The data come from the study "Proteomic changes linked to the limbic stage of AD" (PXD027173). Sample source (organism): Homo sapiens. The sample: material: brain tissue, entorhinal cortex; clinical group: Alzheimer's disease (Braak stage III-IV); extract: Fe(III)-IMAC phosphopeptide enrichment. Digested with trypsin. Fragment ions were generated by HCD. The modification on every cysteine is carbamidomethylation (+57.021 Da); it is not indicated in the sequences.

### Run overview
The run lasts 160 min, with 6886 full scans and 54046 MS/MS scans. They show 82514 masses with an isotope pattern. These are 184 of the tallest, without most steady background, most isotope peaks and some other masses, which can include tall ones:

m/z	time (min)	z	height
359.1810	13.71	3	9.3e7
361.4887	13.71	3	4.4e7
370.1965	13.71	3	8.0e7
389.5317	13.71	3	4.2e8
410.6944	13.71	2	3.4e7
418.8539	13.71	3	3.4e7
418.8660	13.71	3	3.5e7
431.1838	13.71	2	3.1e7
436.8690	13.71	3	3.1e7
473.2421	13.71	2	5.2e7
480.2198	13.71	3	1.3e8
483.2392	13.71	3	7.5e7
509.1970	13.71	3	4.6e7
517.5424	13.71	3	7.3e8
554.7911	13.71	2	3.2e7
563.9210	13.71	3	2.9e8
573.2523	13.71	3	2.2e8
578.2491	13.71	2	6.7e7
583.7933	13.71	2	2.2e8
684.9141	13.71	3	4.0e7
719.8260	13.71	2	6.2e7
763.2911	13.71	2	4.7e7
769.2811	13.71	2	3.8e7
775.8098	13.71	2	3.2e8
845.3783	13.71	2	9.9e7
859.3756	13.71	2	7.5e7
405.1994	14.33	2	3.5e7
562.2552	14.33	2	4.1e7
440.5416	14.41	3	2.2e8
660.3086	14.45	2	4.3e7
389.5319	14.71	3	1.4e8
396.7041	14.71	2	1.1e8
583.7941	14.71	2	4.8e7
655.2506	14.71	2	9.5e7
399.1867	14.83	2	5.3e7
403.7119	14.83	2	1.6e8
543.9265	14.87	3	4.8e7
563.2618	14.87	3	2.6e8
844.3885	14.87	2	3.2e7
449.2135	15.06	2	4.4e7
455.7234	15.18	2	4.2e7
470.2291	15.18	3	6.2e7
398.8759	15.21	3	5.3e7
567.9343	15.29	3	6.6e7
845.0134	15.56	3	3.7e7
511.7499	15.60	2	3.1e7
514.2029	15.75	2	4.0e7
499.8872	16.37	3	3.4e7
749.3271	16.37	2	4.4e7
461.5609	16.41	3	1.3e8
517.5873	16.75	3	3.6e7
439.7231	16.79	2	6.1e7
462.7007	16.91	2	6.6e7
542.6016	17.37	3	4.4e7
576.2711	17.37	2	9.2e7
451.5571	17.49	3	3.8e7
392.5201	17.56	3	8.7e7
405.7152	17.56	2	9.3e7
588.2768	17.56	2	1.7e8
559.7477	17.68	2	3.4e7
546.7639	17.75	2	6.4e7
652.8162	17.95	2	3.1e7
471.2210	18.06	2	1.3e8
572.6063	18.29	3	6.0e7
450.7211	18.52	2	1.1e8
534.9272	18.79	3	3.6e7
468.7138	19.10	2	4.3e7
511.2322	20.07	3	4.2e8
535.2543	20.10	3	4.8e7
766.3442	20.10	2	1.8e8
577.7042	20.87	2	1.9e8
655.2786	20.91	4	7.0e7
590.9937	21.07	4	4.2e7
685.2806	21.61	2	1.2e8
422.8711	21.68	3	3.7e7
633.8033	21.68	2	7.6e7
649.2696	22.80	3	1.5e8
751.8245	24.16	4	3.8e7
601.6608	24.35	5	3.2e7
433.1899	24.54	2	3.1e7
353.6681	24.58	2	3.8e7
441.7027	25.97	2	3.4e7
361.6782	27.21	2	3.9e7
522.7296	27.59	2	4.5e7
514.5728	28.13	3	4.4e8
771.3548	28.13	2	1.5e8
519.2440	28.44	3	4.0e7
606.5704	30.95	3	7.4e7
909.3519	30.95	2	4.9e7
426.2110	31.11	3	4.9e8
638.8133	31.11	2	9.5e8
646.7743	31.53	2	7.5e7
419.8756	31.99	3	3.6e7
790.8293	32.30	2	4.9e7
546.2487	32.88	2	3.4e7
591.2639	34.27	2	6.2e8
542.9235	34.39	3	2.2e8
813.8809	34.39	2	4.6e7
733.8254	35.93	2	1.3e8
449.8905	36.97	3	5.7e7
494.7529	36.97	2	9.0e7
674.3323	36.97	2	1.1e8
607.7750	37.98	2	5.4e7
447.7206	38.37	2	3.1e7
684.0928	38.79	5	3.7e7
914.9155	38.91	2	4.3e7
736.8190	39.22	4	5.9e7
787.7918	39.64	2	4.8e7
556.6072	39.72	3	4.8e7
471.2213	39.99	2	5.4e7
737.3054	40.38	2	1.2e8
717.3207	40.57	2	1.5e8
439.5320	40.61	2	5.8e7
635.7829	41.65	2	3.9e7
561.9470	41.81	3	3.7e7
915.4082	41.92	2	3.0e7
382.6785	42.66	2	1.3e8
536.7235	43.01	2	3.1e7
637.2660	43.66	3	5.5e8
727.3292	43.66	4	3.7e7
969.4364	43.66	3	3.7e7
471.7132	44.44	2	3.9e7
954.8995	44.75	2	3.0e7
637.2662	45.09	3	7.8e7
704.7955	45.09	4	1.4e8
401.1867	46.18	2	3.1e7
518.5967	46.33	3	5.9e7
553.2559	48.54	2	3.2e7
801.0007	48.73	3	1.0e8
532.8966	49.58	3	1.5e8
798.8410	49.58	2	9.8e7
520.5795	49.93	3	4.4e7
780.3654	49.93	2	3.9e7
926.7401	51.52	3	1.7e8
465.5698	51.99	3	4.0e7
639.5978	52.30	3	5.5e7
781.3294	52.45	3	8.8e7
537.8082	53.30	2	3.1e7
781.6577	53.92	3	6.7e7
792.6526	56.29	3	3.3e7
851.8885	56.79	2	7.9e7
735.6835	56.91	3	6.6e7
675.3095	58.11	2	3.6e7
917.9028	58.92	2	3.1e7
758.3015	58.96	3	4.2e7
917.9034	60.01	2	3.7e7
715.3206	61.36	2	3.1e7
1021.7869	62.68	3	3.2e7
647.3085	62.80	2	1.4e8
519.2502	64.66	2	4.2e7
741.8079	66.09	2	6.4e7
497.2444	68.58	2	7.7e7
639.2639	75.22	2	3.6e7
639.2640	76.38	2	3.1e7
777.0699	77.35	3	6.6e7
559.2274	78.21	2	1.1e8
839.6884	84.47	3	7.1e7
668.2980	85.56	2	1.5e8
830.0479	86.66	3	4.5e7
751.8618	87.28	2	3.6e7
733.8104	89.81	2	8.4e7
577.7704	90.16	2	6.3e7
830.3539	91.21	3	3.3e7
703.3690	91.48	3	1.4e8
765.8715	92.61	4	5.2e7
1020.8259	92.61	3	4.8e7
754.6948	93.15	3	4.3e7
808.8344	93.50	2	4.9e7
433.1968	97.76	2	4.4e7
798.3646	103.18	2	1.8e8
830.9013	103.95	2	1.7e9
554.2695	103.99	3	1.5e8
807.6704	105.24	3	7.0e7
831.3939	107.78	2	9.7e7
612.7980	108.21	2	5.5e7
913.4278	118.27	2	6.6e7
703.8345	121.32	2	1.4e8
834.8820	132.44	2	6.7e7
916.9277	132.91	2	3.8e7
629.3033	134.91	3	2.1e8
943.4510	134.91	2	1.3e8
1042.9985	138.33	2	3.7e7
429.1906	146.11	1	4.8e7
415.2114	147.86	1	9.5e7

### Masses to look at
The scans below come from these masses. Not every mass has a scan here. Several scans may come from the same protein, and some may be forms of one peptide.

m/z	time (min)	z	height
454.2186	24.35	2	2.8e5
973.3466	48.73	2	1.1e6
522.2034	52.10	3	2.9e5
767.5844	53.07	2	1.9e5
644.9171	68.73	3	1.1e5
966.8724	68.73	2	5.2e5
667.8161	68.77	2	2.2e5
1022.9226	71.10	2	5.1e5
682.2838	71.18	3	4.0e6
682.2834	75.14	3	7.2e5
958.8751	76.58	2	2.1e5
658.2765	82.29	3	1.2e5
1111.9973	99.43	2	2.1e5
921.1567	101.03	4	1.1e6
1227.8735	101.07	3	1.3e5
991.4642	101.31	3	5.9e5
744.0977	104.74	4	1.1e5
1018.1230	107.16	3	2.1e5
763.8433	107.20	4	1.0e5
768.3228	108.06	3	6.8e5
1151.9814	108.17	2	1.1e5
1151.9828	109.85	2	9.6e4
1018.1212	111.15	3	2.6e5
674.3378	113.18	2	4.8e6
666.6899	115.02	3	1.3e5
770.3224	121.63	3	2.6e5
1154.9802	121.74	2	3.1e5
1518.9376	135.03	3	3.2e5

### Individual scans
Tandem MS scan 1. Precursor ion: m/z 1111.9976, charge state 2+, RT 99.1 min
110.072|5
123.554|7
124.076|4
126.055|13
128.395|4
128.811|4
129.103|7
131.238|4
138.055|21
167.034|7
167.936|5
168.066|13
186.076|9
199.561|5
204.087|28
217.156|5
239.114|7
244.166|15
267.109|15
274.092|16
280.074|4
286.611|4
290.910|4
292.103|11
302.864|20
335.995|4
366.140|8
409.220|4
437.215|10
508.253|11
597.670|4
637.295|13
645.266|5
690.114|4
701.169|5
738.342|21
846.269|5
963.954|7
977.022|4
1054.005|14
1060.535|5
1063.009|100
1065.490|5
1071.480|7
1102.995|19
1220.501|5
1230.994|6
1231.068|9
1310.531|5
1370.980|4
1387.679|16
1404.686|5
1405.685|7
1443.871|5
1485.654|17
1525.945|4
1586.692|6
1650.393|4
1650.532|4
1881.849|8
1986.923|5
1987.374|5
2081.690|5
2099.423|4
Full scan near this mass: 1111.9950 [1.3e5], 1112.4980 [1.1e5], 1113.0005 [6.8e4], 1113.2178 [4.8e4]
Matched peaks: 244.17 y2, 645.27 y5, 1071.48 y9, 1485.65 y13, 1586.69 y14, 267.11 b2, 437.22 b4, 508.25 b5, 637.30 b6, 738.34 b7, 1065.49 b10, 129.10 y1-H2O, 1060.54 y10-H3PO4, 1387.68 y13-H3PO4, 1881.85 b18-H3PO4, 239.11 a2, 409.22 a4, 1063.01 p-H3PO4++, 1103.00 p-H2O++, 110.07 H immonium
Suggested sequence: HEGLAETPETSPESLSFS[Phospho]PK, medium, 75%; or HEGLAETPETSPESLS[Phospho]FSPK, very low, 10%
Protein: Ankyrin-2 (ANK2, Q01484)

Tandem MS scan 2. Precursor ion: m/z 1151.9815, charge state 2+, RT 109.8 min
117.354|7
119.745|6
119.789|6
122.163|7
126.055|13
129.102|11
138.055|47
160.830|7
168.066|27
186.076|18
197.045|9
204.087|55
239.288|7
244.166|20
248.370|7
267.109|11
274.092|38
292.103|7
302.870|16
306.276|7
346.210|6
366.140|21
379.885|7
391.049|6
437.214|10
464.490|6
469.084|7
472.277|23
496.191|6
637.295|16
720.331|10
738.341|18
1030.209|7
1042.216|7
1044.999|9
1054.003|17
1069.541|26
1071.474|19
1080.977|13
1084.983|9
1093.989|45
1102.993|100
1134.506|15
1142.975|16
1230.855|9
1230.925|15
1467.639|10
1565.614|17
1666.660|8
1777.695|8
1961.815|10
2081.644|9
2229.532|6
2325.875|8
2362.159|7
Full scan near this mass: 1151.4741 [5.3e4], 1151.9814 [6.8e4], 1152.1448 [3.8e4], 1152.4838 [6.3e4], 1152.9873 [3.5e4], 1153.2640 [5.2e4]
Matched peaks: 244.17 y2, 1071.47 y9, 1565.61 y13, 1666.66 y14, 267.11 b2, 437.21 b4, 637.30 b6, 738.34 b7, 129.10 y1-H2O, 1467.64 y13-H3PO4, 1777.70 y15-H2O, 720.33 b7-H2O, 1134.51 b11-H3PO4, 1961.82 b18-H3PO4, 1102.99 p-H3PO4++, 1142.98 p-H2O++
Suggested sequence: HEGLAETPETS[Phospho]PESLSFS[Phospho]PK, low, 45%; or HEGLAETPETS[Phospho]PESLS[Phospho]FSPK, very low, 20%; or HEGLAETPETS[Phospho]PES[Phospho]LSFSPK, very low, 15%; or anything else, very low, 20%
Protein: Ankyrin-2 (ANK2, Q01484), if the peptide is right

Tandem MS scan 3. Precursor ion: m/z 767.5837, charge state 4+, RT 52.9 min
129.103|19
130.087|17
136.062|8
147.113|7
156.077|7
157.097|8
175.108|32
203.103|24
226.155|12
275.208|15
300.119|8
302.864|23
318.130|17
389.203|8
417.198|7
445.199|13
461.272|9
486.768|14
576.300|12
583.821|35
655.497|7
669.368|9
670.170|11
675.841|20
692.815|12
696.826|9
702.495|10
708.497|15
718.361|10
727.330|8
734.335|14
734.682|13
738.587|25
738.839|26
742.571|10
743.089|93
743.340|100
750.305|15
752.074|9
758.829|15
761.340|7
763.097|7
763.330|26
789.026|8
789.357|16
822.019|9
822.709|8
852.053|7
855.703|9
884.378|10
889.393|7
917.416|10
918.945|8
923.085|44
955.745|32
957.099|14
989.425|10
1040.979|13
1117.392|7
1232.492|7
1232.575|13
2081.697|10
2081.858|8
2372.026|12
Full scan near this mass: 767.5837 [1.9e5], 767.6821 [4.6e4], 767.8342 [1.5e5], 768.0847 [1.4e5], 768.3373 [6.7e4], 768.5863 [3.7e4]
Matched peaks: 147.11 y1, 275.21 y2, 461.27 y4, 576.30 y5, 884.38 y23+++, 955.75 y25+++, 989.43 y26+++, 203.10 b2, 318.13 b3, 417.20 b4, 918.95 b17++, 1040.98 b19++, 129.10 y1-H2O, 130.09 y1-NH3, 889.39 y8-H3PO4, 445.20 y8-H3PO4++, 300.12 b3-H2O, 175.11 a2, 389.20 a4, 743.09 p-H3PO4++++, 763.33 p-NH3++++, 743.34 p-H3PO4++++ iso1
Suggested sequence: TTDVSTPKPAVIHECAEEDDS[Phospho]EN[Deamidated]GEKK, fairly high, 90%
Protein: Ankyrin-2 (ANK2, Q01484)

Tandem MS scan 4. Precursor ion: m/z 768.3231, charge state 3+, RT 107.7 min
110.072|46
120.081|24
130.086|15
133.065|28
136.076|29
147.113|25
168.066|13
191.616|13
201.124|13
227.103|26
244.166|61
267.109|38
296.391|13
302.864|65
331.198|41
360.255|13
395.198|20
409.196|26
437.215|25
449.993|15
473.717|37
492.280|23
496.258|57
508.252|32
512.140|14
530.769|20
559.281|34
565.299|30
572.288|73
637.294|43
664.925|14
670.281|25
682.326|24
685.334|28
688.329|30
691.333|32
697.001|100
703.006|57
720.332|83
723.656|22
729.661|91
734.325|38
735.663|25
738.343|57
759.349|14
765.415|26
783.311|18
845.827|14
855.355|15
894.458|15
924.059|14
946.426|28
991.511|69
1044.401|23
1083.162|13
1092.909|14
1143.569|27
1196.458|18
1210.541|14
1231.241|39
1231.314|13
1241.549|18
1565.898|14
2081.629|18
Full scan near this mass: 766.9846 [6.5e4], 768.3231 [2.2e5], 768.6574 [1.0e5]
Matched peaks: 147.11 y1, 244.17 y2, 331.20 y3, 565.30 y5, 765.42 y7, 894.46 y8, 991.51 y9, 496.26 y9++, 783.31 y13++, 267.11 b2, 437.22 b4, 508.25 b5, 637.29 b6, 738.34 b7, 130.09 y1-NH3, 530.77 y10-H3PO4++, 1241.55 y11-H3PO4, 734.33 y13-H3PO4++, 720.33 b7-H2O, 409.20 b8-H2O++, 946.43 b9-H2O, 473.72 b9-H2O++, 735.66 p-H3PO4+++, 201.12 int. SL, 227.10 int. PE, 110.07 H immonium, 120.08 F immonium
Suggested sequence: HEGLAETPET[Phospho]S[Phospho]PESLSFSPK, fairly high, 90%; or HEGLAET[Phospho]PETS[Phospho]PESLSFSPK, very low, 10%
Protein: Ankyrin-2 (ANK2, Q01484)

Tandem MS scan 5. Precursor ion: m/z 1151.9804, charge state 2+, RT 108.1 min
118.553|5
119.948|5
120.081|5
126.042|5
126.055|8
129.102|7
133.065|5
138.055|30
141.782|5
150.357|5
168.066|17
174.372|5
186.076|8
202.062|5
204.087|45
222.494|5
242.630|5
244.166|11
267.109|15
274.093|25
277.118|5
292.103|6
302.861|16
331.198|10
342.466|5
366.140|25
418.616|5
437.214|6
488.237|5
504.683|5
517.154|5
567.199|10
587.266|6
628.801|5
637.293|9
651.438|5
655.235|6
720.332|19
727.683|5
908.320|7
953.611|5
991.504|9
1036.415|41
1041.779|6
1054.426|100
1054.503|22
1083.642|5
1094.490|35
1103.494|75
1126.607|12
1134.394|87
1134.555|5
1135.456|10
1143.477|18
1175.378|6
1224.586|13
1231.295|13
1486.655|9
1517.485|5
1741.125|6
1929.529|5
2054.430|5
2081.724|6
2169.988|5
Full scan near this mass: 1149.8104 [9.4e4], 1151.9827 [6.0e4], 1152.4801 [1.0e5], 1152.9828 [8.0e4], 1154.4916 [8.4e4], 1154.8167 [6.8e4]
Matched peaks: 244.17 y2, 331.20 y3, 991.50 y9, 267.11 b2, 437.21 b4, 637.29 b6, 129.10 y1-H2O, 720.33 b7-H3PO4, 1143.48 p-NH3++, 120.08 F immonium
Suggested sequence: HEGLAET[Phospho]PETS[Phospho]PESLSFSPK, low, 45%; or HEGLAETPET[Phospho]S[Phospho]PESLSFSPK, very low, 20%; or HEGLAET[Phospho]PET[Phospho]SPESLSFSPK, very low, 15%; or anything else, very low, 20%
Protein: Ankyrin-2 (ANK2, Q01484), if the peptide is right

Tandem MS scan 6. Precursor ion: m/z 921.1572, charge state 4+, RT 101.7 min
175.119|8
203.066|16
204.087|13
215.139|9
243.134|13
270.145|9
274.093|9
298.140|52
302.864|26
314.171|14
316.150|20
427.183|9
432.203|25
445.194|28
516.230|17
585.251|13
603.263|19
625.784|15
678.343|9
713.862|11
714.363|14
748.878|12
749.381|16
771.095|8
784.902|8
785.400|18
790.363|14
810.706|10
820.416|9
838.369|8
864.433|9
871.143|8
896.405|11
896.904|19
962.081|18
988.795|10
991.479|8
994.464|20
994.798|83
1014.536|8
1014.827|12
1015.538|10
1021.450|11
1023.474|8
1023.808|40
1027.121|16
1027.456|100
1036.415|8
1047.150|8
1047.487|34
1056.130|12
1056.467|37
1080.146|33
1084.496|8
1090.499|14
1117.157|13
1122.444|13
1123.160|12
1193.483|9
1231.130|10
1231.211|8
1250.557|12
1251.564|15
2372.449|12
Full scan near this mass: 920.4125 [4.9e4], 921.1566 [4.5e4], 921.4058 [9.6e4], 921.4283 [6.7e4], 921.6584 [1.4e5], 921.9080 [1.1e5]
Matched peaks: 175.12 y1, 432.20 y3, 1250.56 y10, 625.78 y10++, 790.36 y13++, 896.41 y15++, 1027.12 y26+++, 1056.13 y27+++, 203.07 b2, 316.15 b3, 445.19 b4, 516.23 b5, 603.26 b6, 298.14 b3-H2O, 427.18 b4-H2O, 585.25 b6-H2O, 314.17 int. LEA, 896.90 y15++ iso1, 1056.47 y27+++ iso1, 1251.56 y10 iso1
Suggested sequence: DSLEASPVLEDNSSHKT[Phospho]PDSLEPSPLKES[Phospho]PCR, very low, 35%; or DSLEASPVLEDNSS[Phospho]HKTPDSLEPSPLKES[Phospho]PCR, very low, 15%; or DSLEASPVLEDNS[Phospho]SHKTPDSLEPSPLKES[Phospho]PCR, very low, 15%; or DSLEASPVLEDNSSHKT[Phospho]PDSLEPS[Phospho]PLKESPCR, very low, 10%; or anything else, very low, 25%
Protein: Ankyrin-2 (ANK2, Q01484), if the peptide is right

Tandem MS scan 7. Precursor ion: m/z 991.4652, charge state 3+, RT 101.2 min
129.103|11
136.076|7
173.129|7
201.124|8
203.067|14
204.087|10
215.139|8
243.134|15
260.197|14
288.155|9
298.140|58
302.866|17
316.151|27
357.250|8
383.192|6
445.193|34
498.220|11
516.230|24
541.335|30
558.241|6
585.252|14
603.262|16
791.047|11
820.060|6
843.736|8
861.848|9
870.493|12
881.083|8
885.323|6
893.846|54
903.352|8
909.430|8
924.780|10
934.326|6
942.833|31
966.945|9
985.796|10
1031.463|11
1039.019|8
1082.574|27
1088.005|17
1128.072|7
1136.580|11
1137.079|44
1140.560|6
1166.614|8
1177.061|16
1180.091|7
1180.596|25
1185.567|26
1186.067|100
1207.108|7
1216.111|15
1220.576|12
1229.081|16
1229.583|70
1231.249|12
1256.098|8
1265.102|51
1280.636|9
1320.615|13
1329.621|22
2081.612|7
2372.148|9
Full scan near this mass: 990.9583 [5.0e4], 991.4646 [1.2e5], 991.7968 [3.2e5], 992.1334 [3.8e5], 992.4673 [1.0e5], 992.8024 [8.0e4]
Matched peaks: 260.20 y2, 357.25 y3, 541.34 y5, 870.49 y8, 1082.57 y10, 1185.57 y21++, 1229.08 y22++, 203.07 b2, 316.15 b3, 445.19 b4, 516.23 b5, 603.26 b6, 129.10 y1-H2O, 1136.58 y21-H3PO4++, 1177.06 y21-NH3++, 1180.09 y22-H3PO4++, 1220.58 y22-NH3++, 1256.10 y23-NH3++, 1320.62 y24-NH3++, 298.14 b3-H2O, 498.22 b5-H2O, 585.25 b6-H2O, 288.16 a3, 985.80 p-NH3+++
Suggested sequence: DSLEASPVLEDNSSHKT[Phospho]PDSLEPSPLK, medium, 70%; or DSLEASPVLEDNSS[Phospho]HKTPDSLEPSPLK, very low, 10%; or DSLEASPVLEDNS[Phospho]SHKTPDSLEPSPLK, very low, 10%
Protein: Ankyrin-2 (ANK2, Q01484)

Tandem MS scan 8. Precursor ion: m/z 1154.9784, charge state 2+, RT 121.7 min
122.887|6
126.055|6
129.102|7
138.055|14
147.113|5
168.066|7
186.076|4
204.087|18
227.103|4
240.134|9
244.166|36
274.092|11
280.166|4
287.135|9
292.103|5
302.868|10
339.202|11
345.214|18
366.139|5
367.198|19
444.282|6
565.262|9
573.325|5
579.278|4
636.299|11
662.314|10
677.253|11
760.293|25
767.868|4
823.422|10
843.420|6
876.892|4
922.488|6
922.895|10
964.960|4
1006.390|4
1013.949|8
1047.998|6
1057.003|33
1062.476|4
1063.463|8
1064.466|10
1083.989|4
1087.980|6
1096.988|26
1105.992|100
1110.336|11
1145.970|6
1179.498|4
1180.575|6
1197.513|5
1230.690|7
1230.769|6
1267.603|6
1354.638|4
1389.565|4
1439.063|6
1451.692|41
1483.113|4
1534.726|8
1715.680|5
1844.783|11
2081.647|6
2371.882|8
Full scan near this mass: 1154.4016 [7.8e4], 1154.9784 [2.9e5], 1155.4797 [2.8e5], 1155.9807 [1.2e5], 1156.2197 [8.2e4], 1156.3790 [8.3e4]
Matched peaks: 147.11 y1, 244.17 y2, 345.21 y3, 444.28 y4, 573.33 y5, 823.42 y7, 922.49 y8, 1180.58 y10, 1267.60 y11, 1354.64 y12, 1451.69 y13, 1844.78 y16, 922.90 y16++, 1006.39 y17++, 677.25 b6, 129.10 y1-H2O, 1534.73 y14-H3PO4, 767.87 y14-H3PO4++, 1013.95 y18-H3PO4++, 1062.48 y19-H3PO4++, 280.17 b3-H2O, 367.20 b4-H3PO4, 579.28 b6-H3PO4, 760.29 b7-H3PO4, 1105.99 p-H3PO4++, 1145.97 p-H2O++
Suggested sequence: SPLS[Phospho]PDT[Phospho]PSSEEVSYEVTPK, fairly high, 95%
Protein: Ankyrin-2 (ANK2, Q01484)

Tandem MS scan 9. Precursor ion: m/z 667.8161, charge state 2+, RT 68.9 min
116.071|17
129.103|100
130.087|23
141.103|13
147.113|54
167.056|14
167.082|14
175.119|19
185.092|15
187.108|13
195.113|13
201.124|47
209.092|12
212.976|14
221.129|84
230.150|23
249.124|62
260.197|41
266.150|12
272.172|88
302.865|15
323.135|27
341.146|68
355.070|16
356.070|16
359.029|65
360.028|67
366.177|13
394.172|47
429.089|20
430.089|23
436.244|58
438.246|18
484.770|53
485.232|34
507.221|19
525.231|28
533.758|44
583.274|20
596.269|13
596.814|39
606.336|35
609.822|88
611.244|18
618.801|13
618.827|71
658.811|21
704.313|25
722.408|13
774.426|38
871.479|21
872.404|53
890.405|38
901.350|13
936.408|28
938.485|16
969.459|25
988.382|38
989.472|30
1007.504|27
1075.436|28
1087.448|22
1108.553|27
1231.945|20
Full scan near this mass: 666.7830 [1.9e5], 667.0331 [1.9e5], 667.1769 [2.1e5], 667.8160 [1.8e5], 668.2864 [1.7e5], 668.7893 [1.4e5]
Matched peaks: 147.11 y1, 260.20 y2, 722.41 y6, 938.49 y8, 230.15 b2, 1075.44 b9, 129.10 y1-H2O, 130.09 y1-NH3, 1007.50 y9-H3PO4, 1108.55 y10-H3PO4, 618.83 p-H3PO4++, 658.81 p-H2O++
Suggested sequence: KTS[Phospho]TDFSEVIK, fairly high, 95%
Protein: Ankyrin-2 (ANK2, Q01484)

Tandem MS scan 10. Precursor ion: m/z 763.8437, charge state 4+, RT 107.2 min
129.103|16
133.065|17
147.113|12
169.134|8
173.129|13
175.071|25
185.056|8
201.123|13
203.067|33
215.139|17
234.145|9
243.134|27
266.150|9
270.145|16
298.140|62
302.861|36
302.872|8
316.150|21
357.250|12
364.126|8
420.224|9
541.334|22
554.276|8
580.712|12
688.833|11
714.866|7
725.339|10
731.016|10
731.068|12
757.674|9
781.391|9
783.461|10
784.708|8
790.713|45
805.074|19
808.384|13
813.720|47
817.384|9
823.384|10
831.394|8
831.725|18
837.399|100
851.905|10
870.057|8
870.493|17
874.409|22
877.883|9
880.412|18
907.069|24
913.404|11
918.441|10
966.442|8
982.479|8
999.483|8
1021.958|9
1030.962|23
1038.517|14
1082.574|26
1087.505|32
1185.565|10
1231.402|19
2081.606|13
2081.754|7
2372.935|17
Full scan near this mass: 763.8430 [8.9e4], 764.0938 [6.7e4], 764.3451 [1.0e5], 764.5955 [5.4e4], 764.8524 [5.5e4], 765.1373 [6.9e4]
Matched peaks: 147.11 y1, 357.25 y3, 541.33 y5, 783.46 y7, 870.49 y8, 1082.57 y10, 808.38 y14++, 851.91 y15++, 966.44 y17++, 1030.96 y18++, 1087.51 y19++, 725.34 y19+++, 1185.57 y21++, 790.71 y21+++, 870.06 y23+++, 203.07 b2, 316.15 b3, 129.10 y1-H2O, 1021.96 y18-H2O++, 1038.52 y19-H3PO4++, 185.06 b2-H2O, 298.14 b3-H2O, 175.07 a2, 364.13 int. S[Phospho]PV
Suggested sequence: DSLEAS[Phospho]PVLEDNSSHKT[Phospho]PDSLEPSPLK, medium, 75%; or DSLEAS[Phospho]PVLEDNSS[Phospho]HKTPDSLEPSPLK, very low, 15%; or DSLEAS[Phospho]PVLEDNS[Phospho]SHKTPDSLEPSPLK, very low, 5%
Protein: Ankyrin-2 (ANK2, Q01484)

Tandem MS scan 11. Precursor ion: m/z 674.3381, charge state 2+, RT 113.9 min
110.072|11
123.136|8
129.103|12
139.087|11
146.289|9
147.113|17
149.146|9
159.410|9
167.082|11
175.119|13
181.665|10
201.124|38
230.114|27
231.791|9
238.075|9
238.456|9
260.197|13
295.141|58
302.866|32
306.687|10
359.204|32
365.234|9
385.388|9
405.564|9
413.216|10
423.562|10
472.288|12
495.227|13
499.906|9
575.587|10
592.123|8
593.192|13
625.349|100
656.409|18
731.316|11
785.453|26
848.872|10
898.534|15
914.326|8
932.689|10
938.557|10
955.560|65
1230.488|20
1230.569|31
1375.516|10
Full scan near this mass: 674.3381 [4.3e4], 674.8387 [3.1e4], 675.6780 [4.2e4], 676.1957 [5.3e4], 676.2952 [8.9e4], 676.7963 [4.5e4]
Matched peaks: 175.12 y1, 359.20 y3, 472.29 y4, 656.41 y6, 785.45 y7, 898.53 y8, 955.56 y9, 167.08 b2-H3PO4, 295.14 b3-H3PO4, 625.35 p-H3PO4++
Suggested sequence: S[Phospho]PQGLELALPSR, high, 99%
Protein: Ankyrin-2 (ANK2, Q01484)

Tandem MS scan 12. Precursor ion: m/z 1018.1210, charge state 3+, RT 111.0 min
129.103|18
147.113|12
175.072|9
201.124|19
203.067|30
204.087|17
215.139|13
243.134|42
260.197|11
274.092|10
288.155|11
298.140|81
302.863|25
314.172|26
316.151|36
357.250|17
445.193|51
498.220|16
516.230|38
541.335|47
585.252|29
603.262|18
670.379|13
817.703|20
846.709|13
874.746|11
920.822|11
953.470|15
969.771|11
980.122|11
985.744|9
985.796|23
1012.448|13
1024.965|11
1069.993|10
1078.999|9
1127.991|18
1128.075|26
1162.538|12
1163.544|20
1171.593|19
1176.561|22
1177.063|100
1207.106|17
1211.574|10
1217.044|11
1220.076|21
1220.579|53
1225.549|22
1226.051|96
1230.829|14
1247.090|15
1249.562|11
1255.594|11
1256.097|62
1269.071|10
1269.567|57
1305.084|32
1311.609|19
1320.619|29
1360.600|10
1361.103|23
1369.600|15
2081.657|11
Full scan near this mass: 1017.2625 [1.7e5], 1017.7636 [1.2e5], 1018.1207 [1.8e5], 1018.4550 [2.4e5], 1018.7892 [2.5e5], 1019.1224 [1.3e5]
Matched peaks: 147.11 y1, 260.20 y2, 357.25 y3, 541.34 y5, 670.38 y6, 1162.54 y10, 1225.55 y21++, 1269.07 y22++, 203.07 b2, 316.15 b3, 445.19 b4, 516.23 b5, 603.26 b6, 129.10 y1-H2O, 1176.56 y21-H3PO4++, 1217.04 y21-NH3++, 1220.08 y22-H3PO4++, 1255.59 y23-H3PO4++, 1360.60 y24-NH3++, 298.14 b3-H2O, 498.22 b5-H2O, 585.25 b6-H2O, 175.07 a2, 288.16 a3, 1012.45 p-NH3+++, 314.17 int. LEA, 1220.58 y22-H3PO4++ iso1, 1361.10 y24-NH3++ iso1
Suggested sequence: DSLEASPVLEDNSSHKT[Phospho]PDS[Phospho]LEPSPLK, medium, 75%; or DSLEASPVLEDNSS[Phospho]HKTPDS[Phospho]LEPSPLK, very low, 5%; or anything else, very low, 20%
Protein: Ankyrin-2 (ANK2, Q01484), if the peptide is right

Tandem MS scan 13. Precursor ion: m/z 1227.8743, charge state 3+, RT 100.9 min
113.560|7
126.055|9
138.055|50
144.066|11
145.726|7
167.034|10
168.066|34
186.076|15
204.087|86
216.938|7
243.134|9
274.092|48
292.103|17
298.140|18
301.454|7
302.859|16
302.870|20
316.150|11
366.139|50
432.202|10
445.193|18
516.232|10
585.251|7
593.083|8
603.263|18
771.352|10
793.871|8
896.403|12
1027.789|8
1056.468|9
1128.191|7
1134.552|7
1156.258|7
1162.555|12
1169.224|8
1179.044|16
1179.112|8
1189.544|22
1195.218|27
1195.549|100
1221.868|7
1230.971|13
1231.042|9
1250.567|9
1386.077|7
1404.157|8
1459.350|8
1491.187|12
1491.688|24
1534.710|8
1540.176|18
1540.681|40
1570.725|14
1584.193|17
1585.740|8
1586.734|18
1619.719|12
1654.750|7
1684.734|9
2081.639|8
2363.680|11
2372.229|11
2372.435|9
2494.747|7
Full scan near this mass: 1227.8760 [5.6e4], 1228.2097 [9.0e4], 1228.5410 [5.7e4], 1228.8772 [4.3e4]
Matched peaks: 432.20 y3, 1250.57 y10, 896.40 y15++, 1540.18 y26++, 316.15 b3, 445.19 b4, 516.23 b5, 603.26 b6, 1491.19 y26-H3PO4++, 1534.71 y27-H3PO4++, 298.14 b3-H2O, 585.25 b6-H2O, 1195.22 p-H3PO4+++, 1221.87 p-H2O+++, 1195.55 p-H3PO4+++ iso1, 1491.69 y26-H3PO4++ iso1, 1540.68 y26++ iso1
Suggested sequence: DSLEASPVLEDNSSHKT[Phospho]PDSLEPSPLKES[Phospho]PCR, very low, 25%; or DSLEASPVLEDNSSHKT[Phospho]PDSLEPS[Phospho]PLKESPCR, very low, 10%; or DSLEASPVLEDNSS[Phospho]HKTPDSLEPSPLKES[Phospho]PCR, very low, 10%; or DSLEASPVLEDNS[Phospho]SHKTPDSLEPSPLKES[Phospho]PCR, very low, 5%; or anything else, low, 50%
Protein: Ankyrin-2 (ANK2, Q01484), if the peptide is right

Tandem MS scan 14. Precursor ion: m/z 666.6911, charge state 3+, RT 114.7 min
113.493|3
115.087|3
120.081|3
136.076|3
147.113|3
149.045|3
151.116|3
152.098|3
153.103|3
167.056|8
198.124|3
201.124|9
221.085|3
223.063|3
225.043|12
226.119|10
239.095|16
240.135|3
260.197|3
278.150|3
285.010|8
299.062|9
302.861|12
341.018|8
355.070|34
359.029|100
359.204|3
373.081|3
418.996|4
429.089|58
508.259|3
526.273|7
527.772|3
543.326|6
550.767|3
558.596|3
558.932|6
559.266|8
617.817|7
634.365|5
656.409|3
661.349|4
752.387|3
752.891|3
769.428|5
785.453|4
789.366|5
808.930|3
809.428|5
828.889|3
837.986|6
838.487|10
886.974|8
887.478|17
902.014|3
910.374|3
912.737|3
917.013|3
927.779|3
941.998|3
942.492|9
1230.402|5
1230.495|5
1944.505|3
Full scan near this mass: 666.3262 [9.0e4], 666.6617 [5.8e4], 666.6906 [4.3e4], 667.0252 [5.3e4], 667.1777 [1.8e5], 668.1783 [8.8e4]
Compared with scan 11, this peptide measures about 650.39 Da heavier. Recurring here: that scan's y3, y6 and y7.
Matched peaks: 359.20 y3, 543.33 y5, 656.41 y6, 785.45 y7, 752.39 y13++, 808.93 y14++, 886.97 y16++, 226.12 b2, 550.77 b10++, 837.99 y16-H3PO4++, 902.01 y17-H3PO4++, 942.00 y17-H2O++, 942.49 y17-NH3++, 634.37 b6-NH3, 198.12 a2, 752.89 y13++ iso1, 809.43 y14++ iso1, 838.49 y16-H3PO4++ iso1
Suggested sequence: PQGVIRS[Phospho]PQGLELALPSR, fairly high, 90%
Protein: Ankyrin-2 (ANK2, Q01484)

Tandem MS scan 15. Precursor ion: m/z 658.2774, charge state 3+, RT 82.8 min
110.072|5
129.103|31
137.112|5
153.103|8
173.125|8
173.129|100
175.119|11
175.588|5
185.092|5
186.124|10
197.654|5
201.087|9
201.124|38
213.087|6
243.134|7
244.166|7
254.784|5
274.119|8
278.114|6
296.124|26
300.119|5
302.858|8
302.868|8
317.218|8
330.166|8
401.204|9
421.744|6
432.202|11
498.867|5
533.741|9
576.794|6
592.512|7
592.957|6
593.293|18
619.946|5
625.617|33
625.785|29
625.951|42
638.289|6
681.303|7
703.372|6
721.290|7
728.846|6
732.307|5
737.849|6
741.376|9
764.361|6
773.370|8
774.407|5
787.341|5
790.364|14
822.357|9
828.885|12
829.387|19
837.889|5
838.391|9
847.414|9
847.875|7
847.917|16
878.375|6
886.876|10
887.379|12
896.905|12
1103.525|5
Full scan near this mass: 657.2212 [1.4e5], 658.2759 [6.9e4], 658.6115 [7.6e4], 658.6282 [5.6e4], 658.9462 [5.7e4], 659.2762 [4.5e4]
Matched peaks: 175.12 y1, 432.20 y3, 533.74 y8++, 625.79 y10++, 790.36 y13++, 847.88 y14++, 576.79 y10-H3PO4++, 681.30 y11-H2O++, 737.85 y12-H2O++, 741.38 y13-H3PO4++, 847.41 y15-H3PO4++, 296.12 b3-H3PO4, 625.62 p-H3PO4+++, 300.12 int. PDS, 330.17 int. SLE, 625.95 p-H3PO4+++ iso1, 847.92 y15-H3PO4++ iso1
Suggested sequence: T[Phospho]PDSLEPSPLKES[Phospho]PCR, medium, 80%; or T[Phospho]PDSLEPS[Phospho]PLKESPCR, very low, 10%
Protein: Ankyrin-2 (ANK2, Q01484)

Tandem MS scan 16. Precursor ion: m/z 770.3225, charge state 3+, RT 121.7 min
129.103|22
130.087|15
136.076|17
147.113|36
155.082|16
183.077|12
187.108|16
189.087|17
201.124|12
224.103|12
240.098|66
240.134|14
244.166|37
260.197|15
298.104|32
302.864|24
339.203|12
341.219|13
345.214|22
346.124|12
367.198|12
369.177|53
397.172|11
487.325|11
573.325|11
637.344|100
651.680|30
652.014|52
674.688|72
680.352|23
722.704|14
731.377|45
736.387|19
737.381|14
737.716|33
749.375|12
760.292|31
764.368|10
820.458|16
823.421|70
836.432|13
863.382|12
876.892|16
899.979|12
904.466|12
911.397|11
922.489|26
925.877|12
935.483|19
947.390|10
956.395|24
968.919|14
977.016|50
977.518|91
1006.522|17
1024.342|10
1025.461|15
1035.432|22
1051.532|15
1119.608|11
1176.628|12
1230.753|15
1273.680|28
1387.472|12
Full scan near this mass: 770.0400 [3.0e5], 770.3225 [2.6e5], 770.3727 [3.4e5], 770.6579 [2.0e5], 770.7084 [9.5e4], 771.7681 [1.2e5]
The same neutral mass as scan 8, at another charge and at about the same time. A modification may sit on another residue here, which would move the fragments between the two sites. The peaks in common include scan 8's y1, y2, y3, y5, y7 and y8.
Matched peaks: 147.11 y1, 244.17 y2, 345.21 y3, 573.33 y5, 736.39 y6, 823.42 y7, 922.49 y8, 1051.53 y9, 1387.47 b12, 129.10 y1-H2O, 130.09 y1-NH3, 367.20 b4-H3PO4, 760.29 b7-H3PO4, 1024.34 b9-H2O, 346.12 int. SEE, 136.08 Y immonium
Suggested sequence: S[Phospho]PLSPDT[Phospho]PSSEEVSYEVTPK, low, 50%; or SPLS[Phospho]PDT[Phospho]PSSEEVSYEVTPK, very low, 30%; or S[Phospho]PLS[Phospho]PDTPSSEEVSYEVTPK, very low, 5%
Protein: Ankyrin-2 (ANK2, Q01484)

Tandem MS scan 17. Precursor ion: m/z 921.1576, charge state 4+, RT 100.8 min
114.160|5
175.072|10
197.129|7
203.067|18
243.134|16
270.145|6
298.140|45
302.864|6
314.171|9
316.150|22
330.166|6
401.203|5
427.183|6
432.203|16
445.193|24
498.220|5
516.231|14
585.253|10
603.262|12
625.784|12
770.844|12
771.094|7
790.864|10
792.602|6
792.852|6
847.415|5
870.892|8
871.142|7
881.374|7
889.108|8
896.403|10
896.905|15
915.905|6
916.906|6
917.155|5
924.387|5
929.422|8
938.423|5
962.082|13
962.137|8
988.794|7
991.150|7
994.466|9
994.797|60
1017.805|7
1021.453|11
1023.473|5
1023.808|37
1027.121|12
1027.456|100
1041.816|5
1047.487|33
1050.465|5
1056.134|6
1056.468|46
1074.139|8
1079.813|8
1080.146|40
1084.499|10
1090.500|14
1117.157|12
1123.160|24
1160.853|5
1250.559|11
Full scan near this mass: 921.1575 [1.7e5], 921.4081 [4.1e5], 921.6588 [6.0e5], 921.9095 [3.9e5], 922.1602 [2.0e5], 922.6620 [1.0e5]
Matched peaks: 432.20 y3, 1250.56 y10, 625.78 y10++, 896.40 y15++, 1027.12 y26+++, 1056.13 y27+++, 1079.81 y28+++, 203.07 b2, 316.15 b3, 445.19 b4, 516.23 b5, 603.26 b6, 847.42 y15-H3PO4++, 298.14 b3-H2O, 427.18 b4-H2O, 498.22 b5-H2O, 585.25 b6-H2O, 175.07 a2, 916.91 p-NH3++++, 314.17 int. LEA, 330.17 int. SLE, 401.20 int. SLEA, 896.91 y15++ iso1, 917.16 p-NH3++++ iso1
Suggested sequence: DSLEASPVLEDNSSHKT[Phospho]PDSLEPSPLKES[Phospho]PCR, very low, 35%; or DSLEASPVLEDNS[Phospho]SHKTPDSLEPSPLKES[Phospho]PCR, very low, 15%; or DSLEASPVLEDNSS[Phospho]HKTPDSLEPSPLKES[Phospho]PCR, very low, 15%; or DSLEASPVLEDNSSHKT[Phospho]PDSLEPS[Phospho]PLKESPCR, very low, 10%; or anything else, very low, 25%
Protein: Ankyrin-2 (ANK2, Q01484), if the peptide is right

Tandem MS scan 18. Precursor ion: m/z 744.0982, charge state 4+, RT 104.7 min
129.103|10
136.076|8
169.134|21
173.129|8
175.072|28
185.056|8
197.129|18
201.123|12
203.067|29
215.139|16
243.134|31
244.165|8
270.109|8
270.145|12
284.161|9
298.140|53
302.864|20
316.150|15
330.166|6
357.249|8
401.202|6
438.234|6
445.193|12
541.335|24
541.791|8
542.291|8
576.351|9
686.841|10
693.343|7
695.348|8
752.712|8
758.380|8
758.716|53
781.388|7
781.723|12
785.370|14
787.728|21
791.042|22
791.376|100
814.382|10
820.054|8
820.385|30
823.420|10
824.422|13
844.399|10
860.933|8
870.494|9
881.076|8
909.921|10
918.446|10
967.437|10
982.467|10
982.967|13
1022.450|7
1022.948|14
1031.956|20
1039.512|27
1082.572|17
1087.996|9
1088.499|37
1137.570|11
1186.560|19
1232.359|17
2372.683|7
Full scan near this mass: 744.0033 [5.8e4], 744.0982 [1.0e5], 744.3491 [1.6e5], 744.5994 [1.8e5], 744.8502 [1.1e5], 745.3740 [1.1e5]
Matched peaks: 357.25 y3, 541.34 y5, 870.49 y8, 1082.57 y10, 541.79 y10++, 203.07 b2, 316.15 b3, 445.19 b4, 129.10 y1-H2O, 982.47 y18-NH3++, 185.06 b2-H2O, 298.14 b3-H2O, 175.07 a2, 330.17 int. SLE, 401.20 int. SLEA, 542.29 y10++ iso1, 982.97 y18-NH3++ iso1
Suggested sequence: DSLEAS[Phospho]PVLEDNSSHKTPDSLEPSPLK as its M+1 isotope, very low, 35%; or DSLEAS[Phospho]PVLEDN[Deamidated]SSHKTPDSLEPSPLK, very low, 30%; or DSLEASPVLEDNSSHKT[Phospho]PDSLEPSPLK as its M+1 isotope, very low, 15%; or DSLEASPVLEDNS[Phospho]SHKTPDSLEPSPLK as its M+1 isotope, very low, 5%; or anything else, very low, 15%
Protein: Ankyrin-2 (ANK2, Q01484)

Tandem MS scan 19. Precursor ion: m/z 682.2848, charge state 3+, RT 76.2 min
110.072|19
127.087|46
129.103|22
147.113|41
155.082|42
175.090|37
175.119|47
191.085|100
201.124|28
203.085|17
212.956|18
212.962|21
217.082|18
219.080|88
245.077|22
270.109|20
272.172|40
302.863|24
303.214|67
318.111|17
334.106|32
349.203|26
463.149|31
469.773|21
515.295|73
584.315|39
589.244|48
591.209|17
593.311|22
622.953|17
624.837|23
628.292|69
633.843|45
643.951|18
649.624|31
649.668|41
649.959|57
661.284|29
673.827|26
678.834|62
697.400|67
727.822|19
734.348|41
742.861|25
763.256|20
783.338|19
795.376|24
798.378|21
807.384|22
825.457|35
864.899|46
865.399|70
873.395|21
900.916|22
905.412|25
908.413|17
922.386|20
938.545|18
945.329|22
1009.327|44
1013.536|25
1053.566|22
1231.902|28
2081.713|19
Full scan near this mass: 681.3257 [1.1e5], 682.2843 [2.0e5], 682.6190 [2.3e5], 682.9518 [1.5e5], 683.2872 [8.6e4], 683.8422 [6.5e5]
Matched peaks: 147.11 y1, 303.21 y2, 515.30 y4, 795.38 y6, 727.82 y12++, 219.08 b2, 334.11 b3, 463.15 b4, 591.21 b5, 763.26 b7, 1009.33 b9, 129.10 y1-H2O, 584.32 y5-H3PO4, 697.40 y6-H3PO4, 349.20 y6-H3PO4++, 825.46 y7-H3PO4, 938.55 y8-H3PO4, 469.77 y8-H3PO4++, 1053.57 y9-H3PO4, 678.83 y12-H3PO4++, 742.86 y13-H3PO4++, 783.34 y13-NH3++, 807.38 y14-H3PO4++, 864.90 y15-H3PO4++, 155.08 b2-CH4SO, 270.11 b3-CH4SO, 945.33 b9-CH4SO, 191.09 a2, 649.62 p-H3PO4+++, 217.08 int. DE-CO, 245.08 int. DE, 649.96 p-H3PO4+++ iso1, 865.40 y15-H3PO4++ iso1
Suggested sequence: M[Oxidation]ADEQGDMDLQIS[Phospho]PDRK, high, 99%
Protein: Ankyrin-2 (ANK2, Q01484)

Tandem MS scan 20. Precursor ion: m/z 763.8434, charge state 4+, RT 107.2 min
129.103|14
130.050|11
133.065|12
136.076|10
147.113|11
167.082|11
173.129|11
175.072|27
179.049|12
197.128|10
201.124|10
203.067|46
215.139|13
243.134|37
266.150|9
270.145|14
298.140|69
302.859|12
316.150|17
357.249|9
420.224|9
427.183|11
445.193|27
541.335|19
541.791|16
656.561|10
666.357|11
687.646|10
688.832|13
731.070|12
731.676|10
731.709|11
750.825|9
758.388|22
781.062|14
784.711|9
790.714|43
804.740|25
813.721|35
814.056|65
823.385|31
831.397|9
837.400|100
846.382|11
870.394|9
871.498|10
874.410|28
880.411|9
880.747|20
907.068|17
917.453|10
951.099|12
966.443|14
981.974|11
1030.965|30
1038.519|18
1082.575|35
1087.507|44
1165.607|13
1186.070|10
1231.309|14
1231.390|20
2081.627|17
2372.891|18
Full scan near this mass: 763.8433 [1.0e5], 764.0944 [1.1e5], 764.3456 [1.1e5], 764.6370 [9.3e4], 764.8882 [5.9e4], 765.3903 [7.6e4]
Matched peaks: 147.11 y1, 357.25 y3, 541.34 y5, 1082.58 y10, 541.79 y10++, 966.44 y17++, 1030.97 y18++, 687.65 y18+++, 1087.51 y19++, 790.71 y21+++, 846.38 y22+++, 203.07 b2, 316.15 b3, 445.19 b4, 129.10 y1-H2O, 1165.61 y11-H3PO4, 917.45 y17-H3PO4++, 981.97 y18-H3PO4++, 1038.52 y19-H3PO4++, 298.14 b3-H2O, 427.18 b4-H2O, 175.07 a2
Suggested sequence: DSLEAS[Phospho]PVLEDNSSHKT[Phospho]PDSLEPSPLK, fairly high, 85%; or DSLEAS[Phospho]PVLEDNS[Phospho]SHKTPDSLEPSPLK, very low, 5%; or DSLEAS[Phospho]PVLEDNSS[Phospho]HKTPDSLEPSPLK, very low, 5%
Protein: Ankyrin-2 (ANK2, Q01484)

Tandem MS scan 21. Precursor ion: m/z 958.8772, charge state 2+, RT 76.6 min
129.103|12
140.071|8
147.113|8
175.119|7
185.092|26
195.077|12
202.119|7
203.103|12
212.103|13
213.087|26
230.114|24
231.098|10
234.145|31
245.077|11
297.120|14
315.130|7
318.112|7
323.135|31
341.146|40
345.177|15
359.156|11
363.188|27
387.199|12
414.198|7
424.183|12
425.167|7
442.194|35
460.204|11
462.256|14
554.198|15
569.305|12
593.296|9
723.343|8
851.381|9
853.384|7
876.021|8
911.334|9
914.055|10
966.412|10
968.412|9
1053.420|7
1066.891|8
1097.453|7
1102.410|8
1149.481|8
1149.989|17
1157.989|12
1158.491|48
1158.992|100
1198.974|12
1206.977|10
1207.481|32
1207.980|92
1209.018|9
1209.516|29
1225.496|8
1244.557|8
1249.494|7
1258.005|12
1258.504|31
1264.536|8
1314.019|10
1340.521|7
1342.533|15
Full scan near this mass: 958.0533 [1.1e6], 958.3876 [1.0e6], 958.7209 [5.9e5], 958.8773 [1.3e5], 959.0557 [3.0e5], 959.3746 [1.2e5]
Matched peaks: 175.12 y1, 387.20 y3, 554.20 y4, 1342.53 y11, 318.11 b3, 569.31 y5-H3PO4, 1244.56 y11-H3PO4
Suggested sequence: MADEQGDM[Oxidation]DLQIS[Phospho]PDR, fairly high, 90%
Protein: Ankyrin-2 (ANK2, Q01484)

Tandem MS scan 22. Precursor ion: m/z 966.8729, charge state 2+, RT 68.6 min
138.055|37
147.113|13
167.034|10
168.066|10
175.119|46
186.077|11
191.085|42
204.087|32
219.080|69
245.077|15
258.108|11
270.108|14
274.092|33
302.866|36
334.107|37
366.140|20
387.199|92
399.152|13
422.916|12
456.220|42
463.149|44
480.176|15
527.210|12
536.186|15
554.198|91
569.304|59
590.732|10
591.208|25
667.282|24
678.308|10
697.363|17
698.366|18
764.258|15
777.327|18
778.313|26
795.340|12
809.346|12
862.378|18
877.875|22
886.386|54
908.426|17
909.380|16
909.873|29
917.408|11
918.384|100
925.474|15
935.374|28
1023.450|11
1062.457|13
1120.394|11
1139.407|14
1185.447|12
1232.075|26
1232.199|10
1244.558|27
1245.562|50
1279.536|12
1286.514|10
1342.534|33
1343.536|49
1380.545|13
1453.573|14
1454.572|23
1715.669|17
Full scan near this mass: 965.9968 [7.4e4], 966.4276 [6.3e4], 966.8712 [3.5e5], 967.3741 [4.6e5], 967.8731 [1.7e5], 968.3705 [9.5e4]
Against scan 21, this peptide measures about 15.99 Da heavier. Recurring here: that scan's y1, y3, y4 and y11. Moved by the same mass: scan 21's b3 to 334.11.
Matched peaks: 175.12 y1, 387.20 y3, 554.20 y4, 667.28 y5, 795.34 y6, 908.43 y7, 1023.45 y8, 1342.53 y11, 219.08 b2, 334.11 b3, 463.15 b4, 591.21 b5, 456.22 y4-H3PO4, 536.19 y4-H2O, 569.30 y5-H3PO4, 697.36 y6-H3PO4, 777.33 y6-H2O, 778.31 y6-NH3, 925.47 y8-H3PO4, 1244.56 y11-H3PO4, 1453.57 y12-NH3, 270.11 b3-CH4SO, 399.15 b4-CH4SO, 527.21 b5-CH4SO, 1120.39 b10-H2O, 191.09 a2, 245.08 int. DE, 258.11 int. EQ, 1343.54 y11 iso1, 1454.57 y12-NH3 iso1
Suggested sequence: M[Oxidation]ADEQGDM[Oxidation]DLQIS[Phospho]PDR, high, 99%
Protein: Ankyrin-2 (ANK2, Q01484)

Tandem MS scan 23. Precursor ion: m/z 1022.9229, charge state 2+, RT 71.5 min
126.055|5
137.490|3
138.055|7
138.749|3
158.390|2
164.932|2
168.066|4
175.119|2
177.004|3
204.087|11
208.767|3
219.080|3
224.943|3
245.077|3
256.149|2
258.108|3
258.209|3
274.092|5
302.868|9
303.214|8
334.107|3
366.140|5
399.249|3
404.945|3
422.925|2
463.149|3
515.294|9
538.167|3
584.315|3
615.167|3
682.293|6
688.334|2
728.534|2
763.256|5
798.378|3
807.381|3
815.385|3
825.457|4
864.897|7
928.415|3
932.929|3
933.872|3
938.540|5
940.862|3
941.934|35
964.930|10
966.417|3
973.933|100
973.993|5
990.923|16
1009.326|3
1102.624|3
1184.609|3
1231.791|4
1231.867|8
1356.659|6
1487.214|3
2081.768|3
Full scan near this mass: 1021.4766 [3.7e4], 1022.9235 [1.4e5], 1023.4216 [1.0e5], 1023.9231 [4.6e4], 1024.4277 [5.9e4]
The same neutral mass as scan 19, in a different charge state, but 5 min earlier. Shared peaks include scan 19's b2, b3, b4, b7, b9, y2 and y4.
Matched peaks: 303.21 y2, 515.29 y4, 682.29 y5, 219.08 b2, 334.11 b3, 463.15 b4, 763.26 b7, 1009.33 b9, 584.32 y5-H3PO4, 825.46 y7-H3PO4, 938.54 y8-H3PO4, 1184.61 y10-H3PO4, 1356.66 y12-H3PO4, 807.38 y14-H3PO4++, 864.90 y15-H3PO4++, 940.86 b16-H2O++, 973.93 p-H3PO4++, 990.92 p-CH4SO++, 245.08 int. DE, 258.11 int. EQ
Suggested sequence: M[Oxidation]ADEQGDMDLQIS[Phospho]PDRK, high, 99%
Protein: Ankyrin-2 (ANK2, Q01484)

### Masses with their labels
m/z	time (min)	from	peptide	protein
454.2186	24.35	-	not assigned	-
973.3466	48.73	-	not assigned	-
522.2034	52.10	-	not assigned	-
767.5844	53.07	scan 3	TTDVSTPKPAVIHECAEEDDS[Phospho]EN[Deamidated]GEKK	ANK2
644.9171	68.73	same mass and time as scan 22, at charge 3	M[Oxidation]ADEQGDM[Oxidation]DLQIS[Phospho]PDR	ANK2
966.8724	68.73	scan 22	M[Oxidation]ADEQGDM[Oxidation]DLQIS[Phospho]PDR	ANK2
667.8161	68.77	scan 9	KTS[Phospho]TDFSEVIK	ANK2
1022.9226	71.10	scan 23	M[Oxidation]ADEQGDMDLQIS[Phospho]PDRK	ANK2
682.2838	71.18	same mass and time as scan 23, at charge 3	M[Oxidation]ADEQGDMDLQIS[Phospho]PDRK	ANK2
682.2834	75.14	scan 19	M[Oxidation]ADEQGDMDLQIS[Phospho]PDRK	ANK2
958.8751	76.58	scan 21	MADEQGDM[Oxidation]DLQIS[Phospho]PDR	ANK2
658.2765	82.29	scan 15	T[Phospho]PDSLEPSPLKES[Phospho]PCR (site uncertain)	ANK2
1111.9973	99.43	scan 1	HEGLAETPETSPESLSFS[Phospho]PK (site uncertain)	ANK2
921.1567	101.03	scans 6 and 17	DSLEASPVLEDNSSHKT[Phospho]PDSLEPSPLKES[Phospho]PCR (only a guess)	ANK2, if the peptide is right
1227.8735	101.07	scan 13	DSLEASPVLEDNSSHKT[Phospho]PDSLEPSPLKES[Phospho]PCR (only a guess)	ANK2, if the peptide is right
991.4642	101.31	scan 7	DSLEASPVLEDNSSHKT[Phospho]PDSLEPSPLK (site uncertain)	ANK2
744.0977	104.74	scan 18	DSLEAS[Phospho]PVLEDNSSHKTPDSLEPSPLK as its M+1 isotope (modification uncertain)	ANK2
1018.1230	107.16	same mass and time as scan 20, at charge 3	DSLEAS[Phospho]PVLEDNSSHKT[Phospho]PDSLEPSPLK (site uncertain)	ANK2
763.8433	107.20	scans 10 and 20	DSLEAS[Phospho]PVLEDNSSHKT[Phospho]PDSLEPSPLK (site uncertain)	ANK2
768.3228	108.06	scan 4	HEGLAETPET[Phospho]S[Phospho]PESLSFSPK (site uncertain)	ANK2
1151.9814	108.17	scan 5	HEGLAET[Phospho]PETS[Phospho]PESLSFSPK (only a guess)	ANK2, if the peptide is right
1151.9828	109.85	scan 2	HEGLAETPETS[Phospho]PESLSFS[Phospho]PK (only a guess)	ANK2, if the peptide is right
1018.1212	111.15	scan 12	DSLEASPVLEDNSSHKT[Phospho]PDS[Phospho]LEPSPLK (uncertain)	ANK2, if the peptide is right
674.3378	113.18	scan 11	S[Phospho]PQGLELALPSR	ANK2
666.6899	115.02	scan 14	PQGVIRS[Phospho]PQGLELALPSR	ANK2
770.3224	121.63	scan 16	S[Phospho]PLSPDT[Phospho]PSSEEVSYEVTPK (site uncertain)	ANK2
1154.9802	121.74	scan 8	SPLS[Phospho]PDT[Phospho]PSSEEVSYEVTPK	ANK2
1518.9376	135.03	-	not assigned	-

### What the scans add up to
- Scans 1, 3, 4, 7, 8, 9, 10, 11, 14, 15, 16, 18, 19, 20, 21, 22 and 23: 10 peptides of Ankyrin-2 (ANK2, Q01484). These scans cover residues 2115-2141, 2233-2252, 2399-2416, 2435-2466 and 2534-2580 of its 3957 residues. Scans 2, 5, 6, 12, 13 and 17 may belong here too.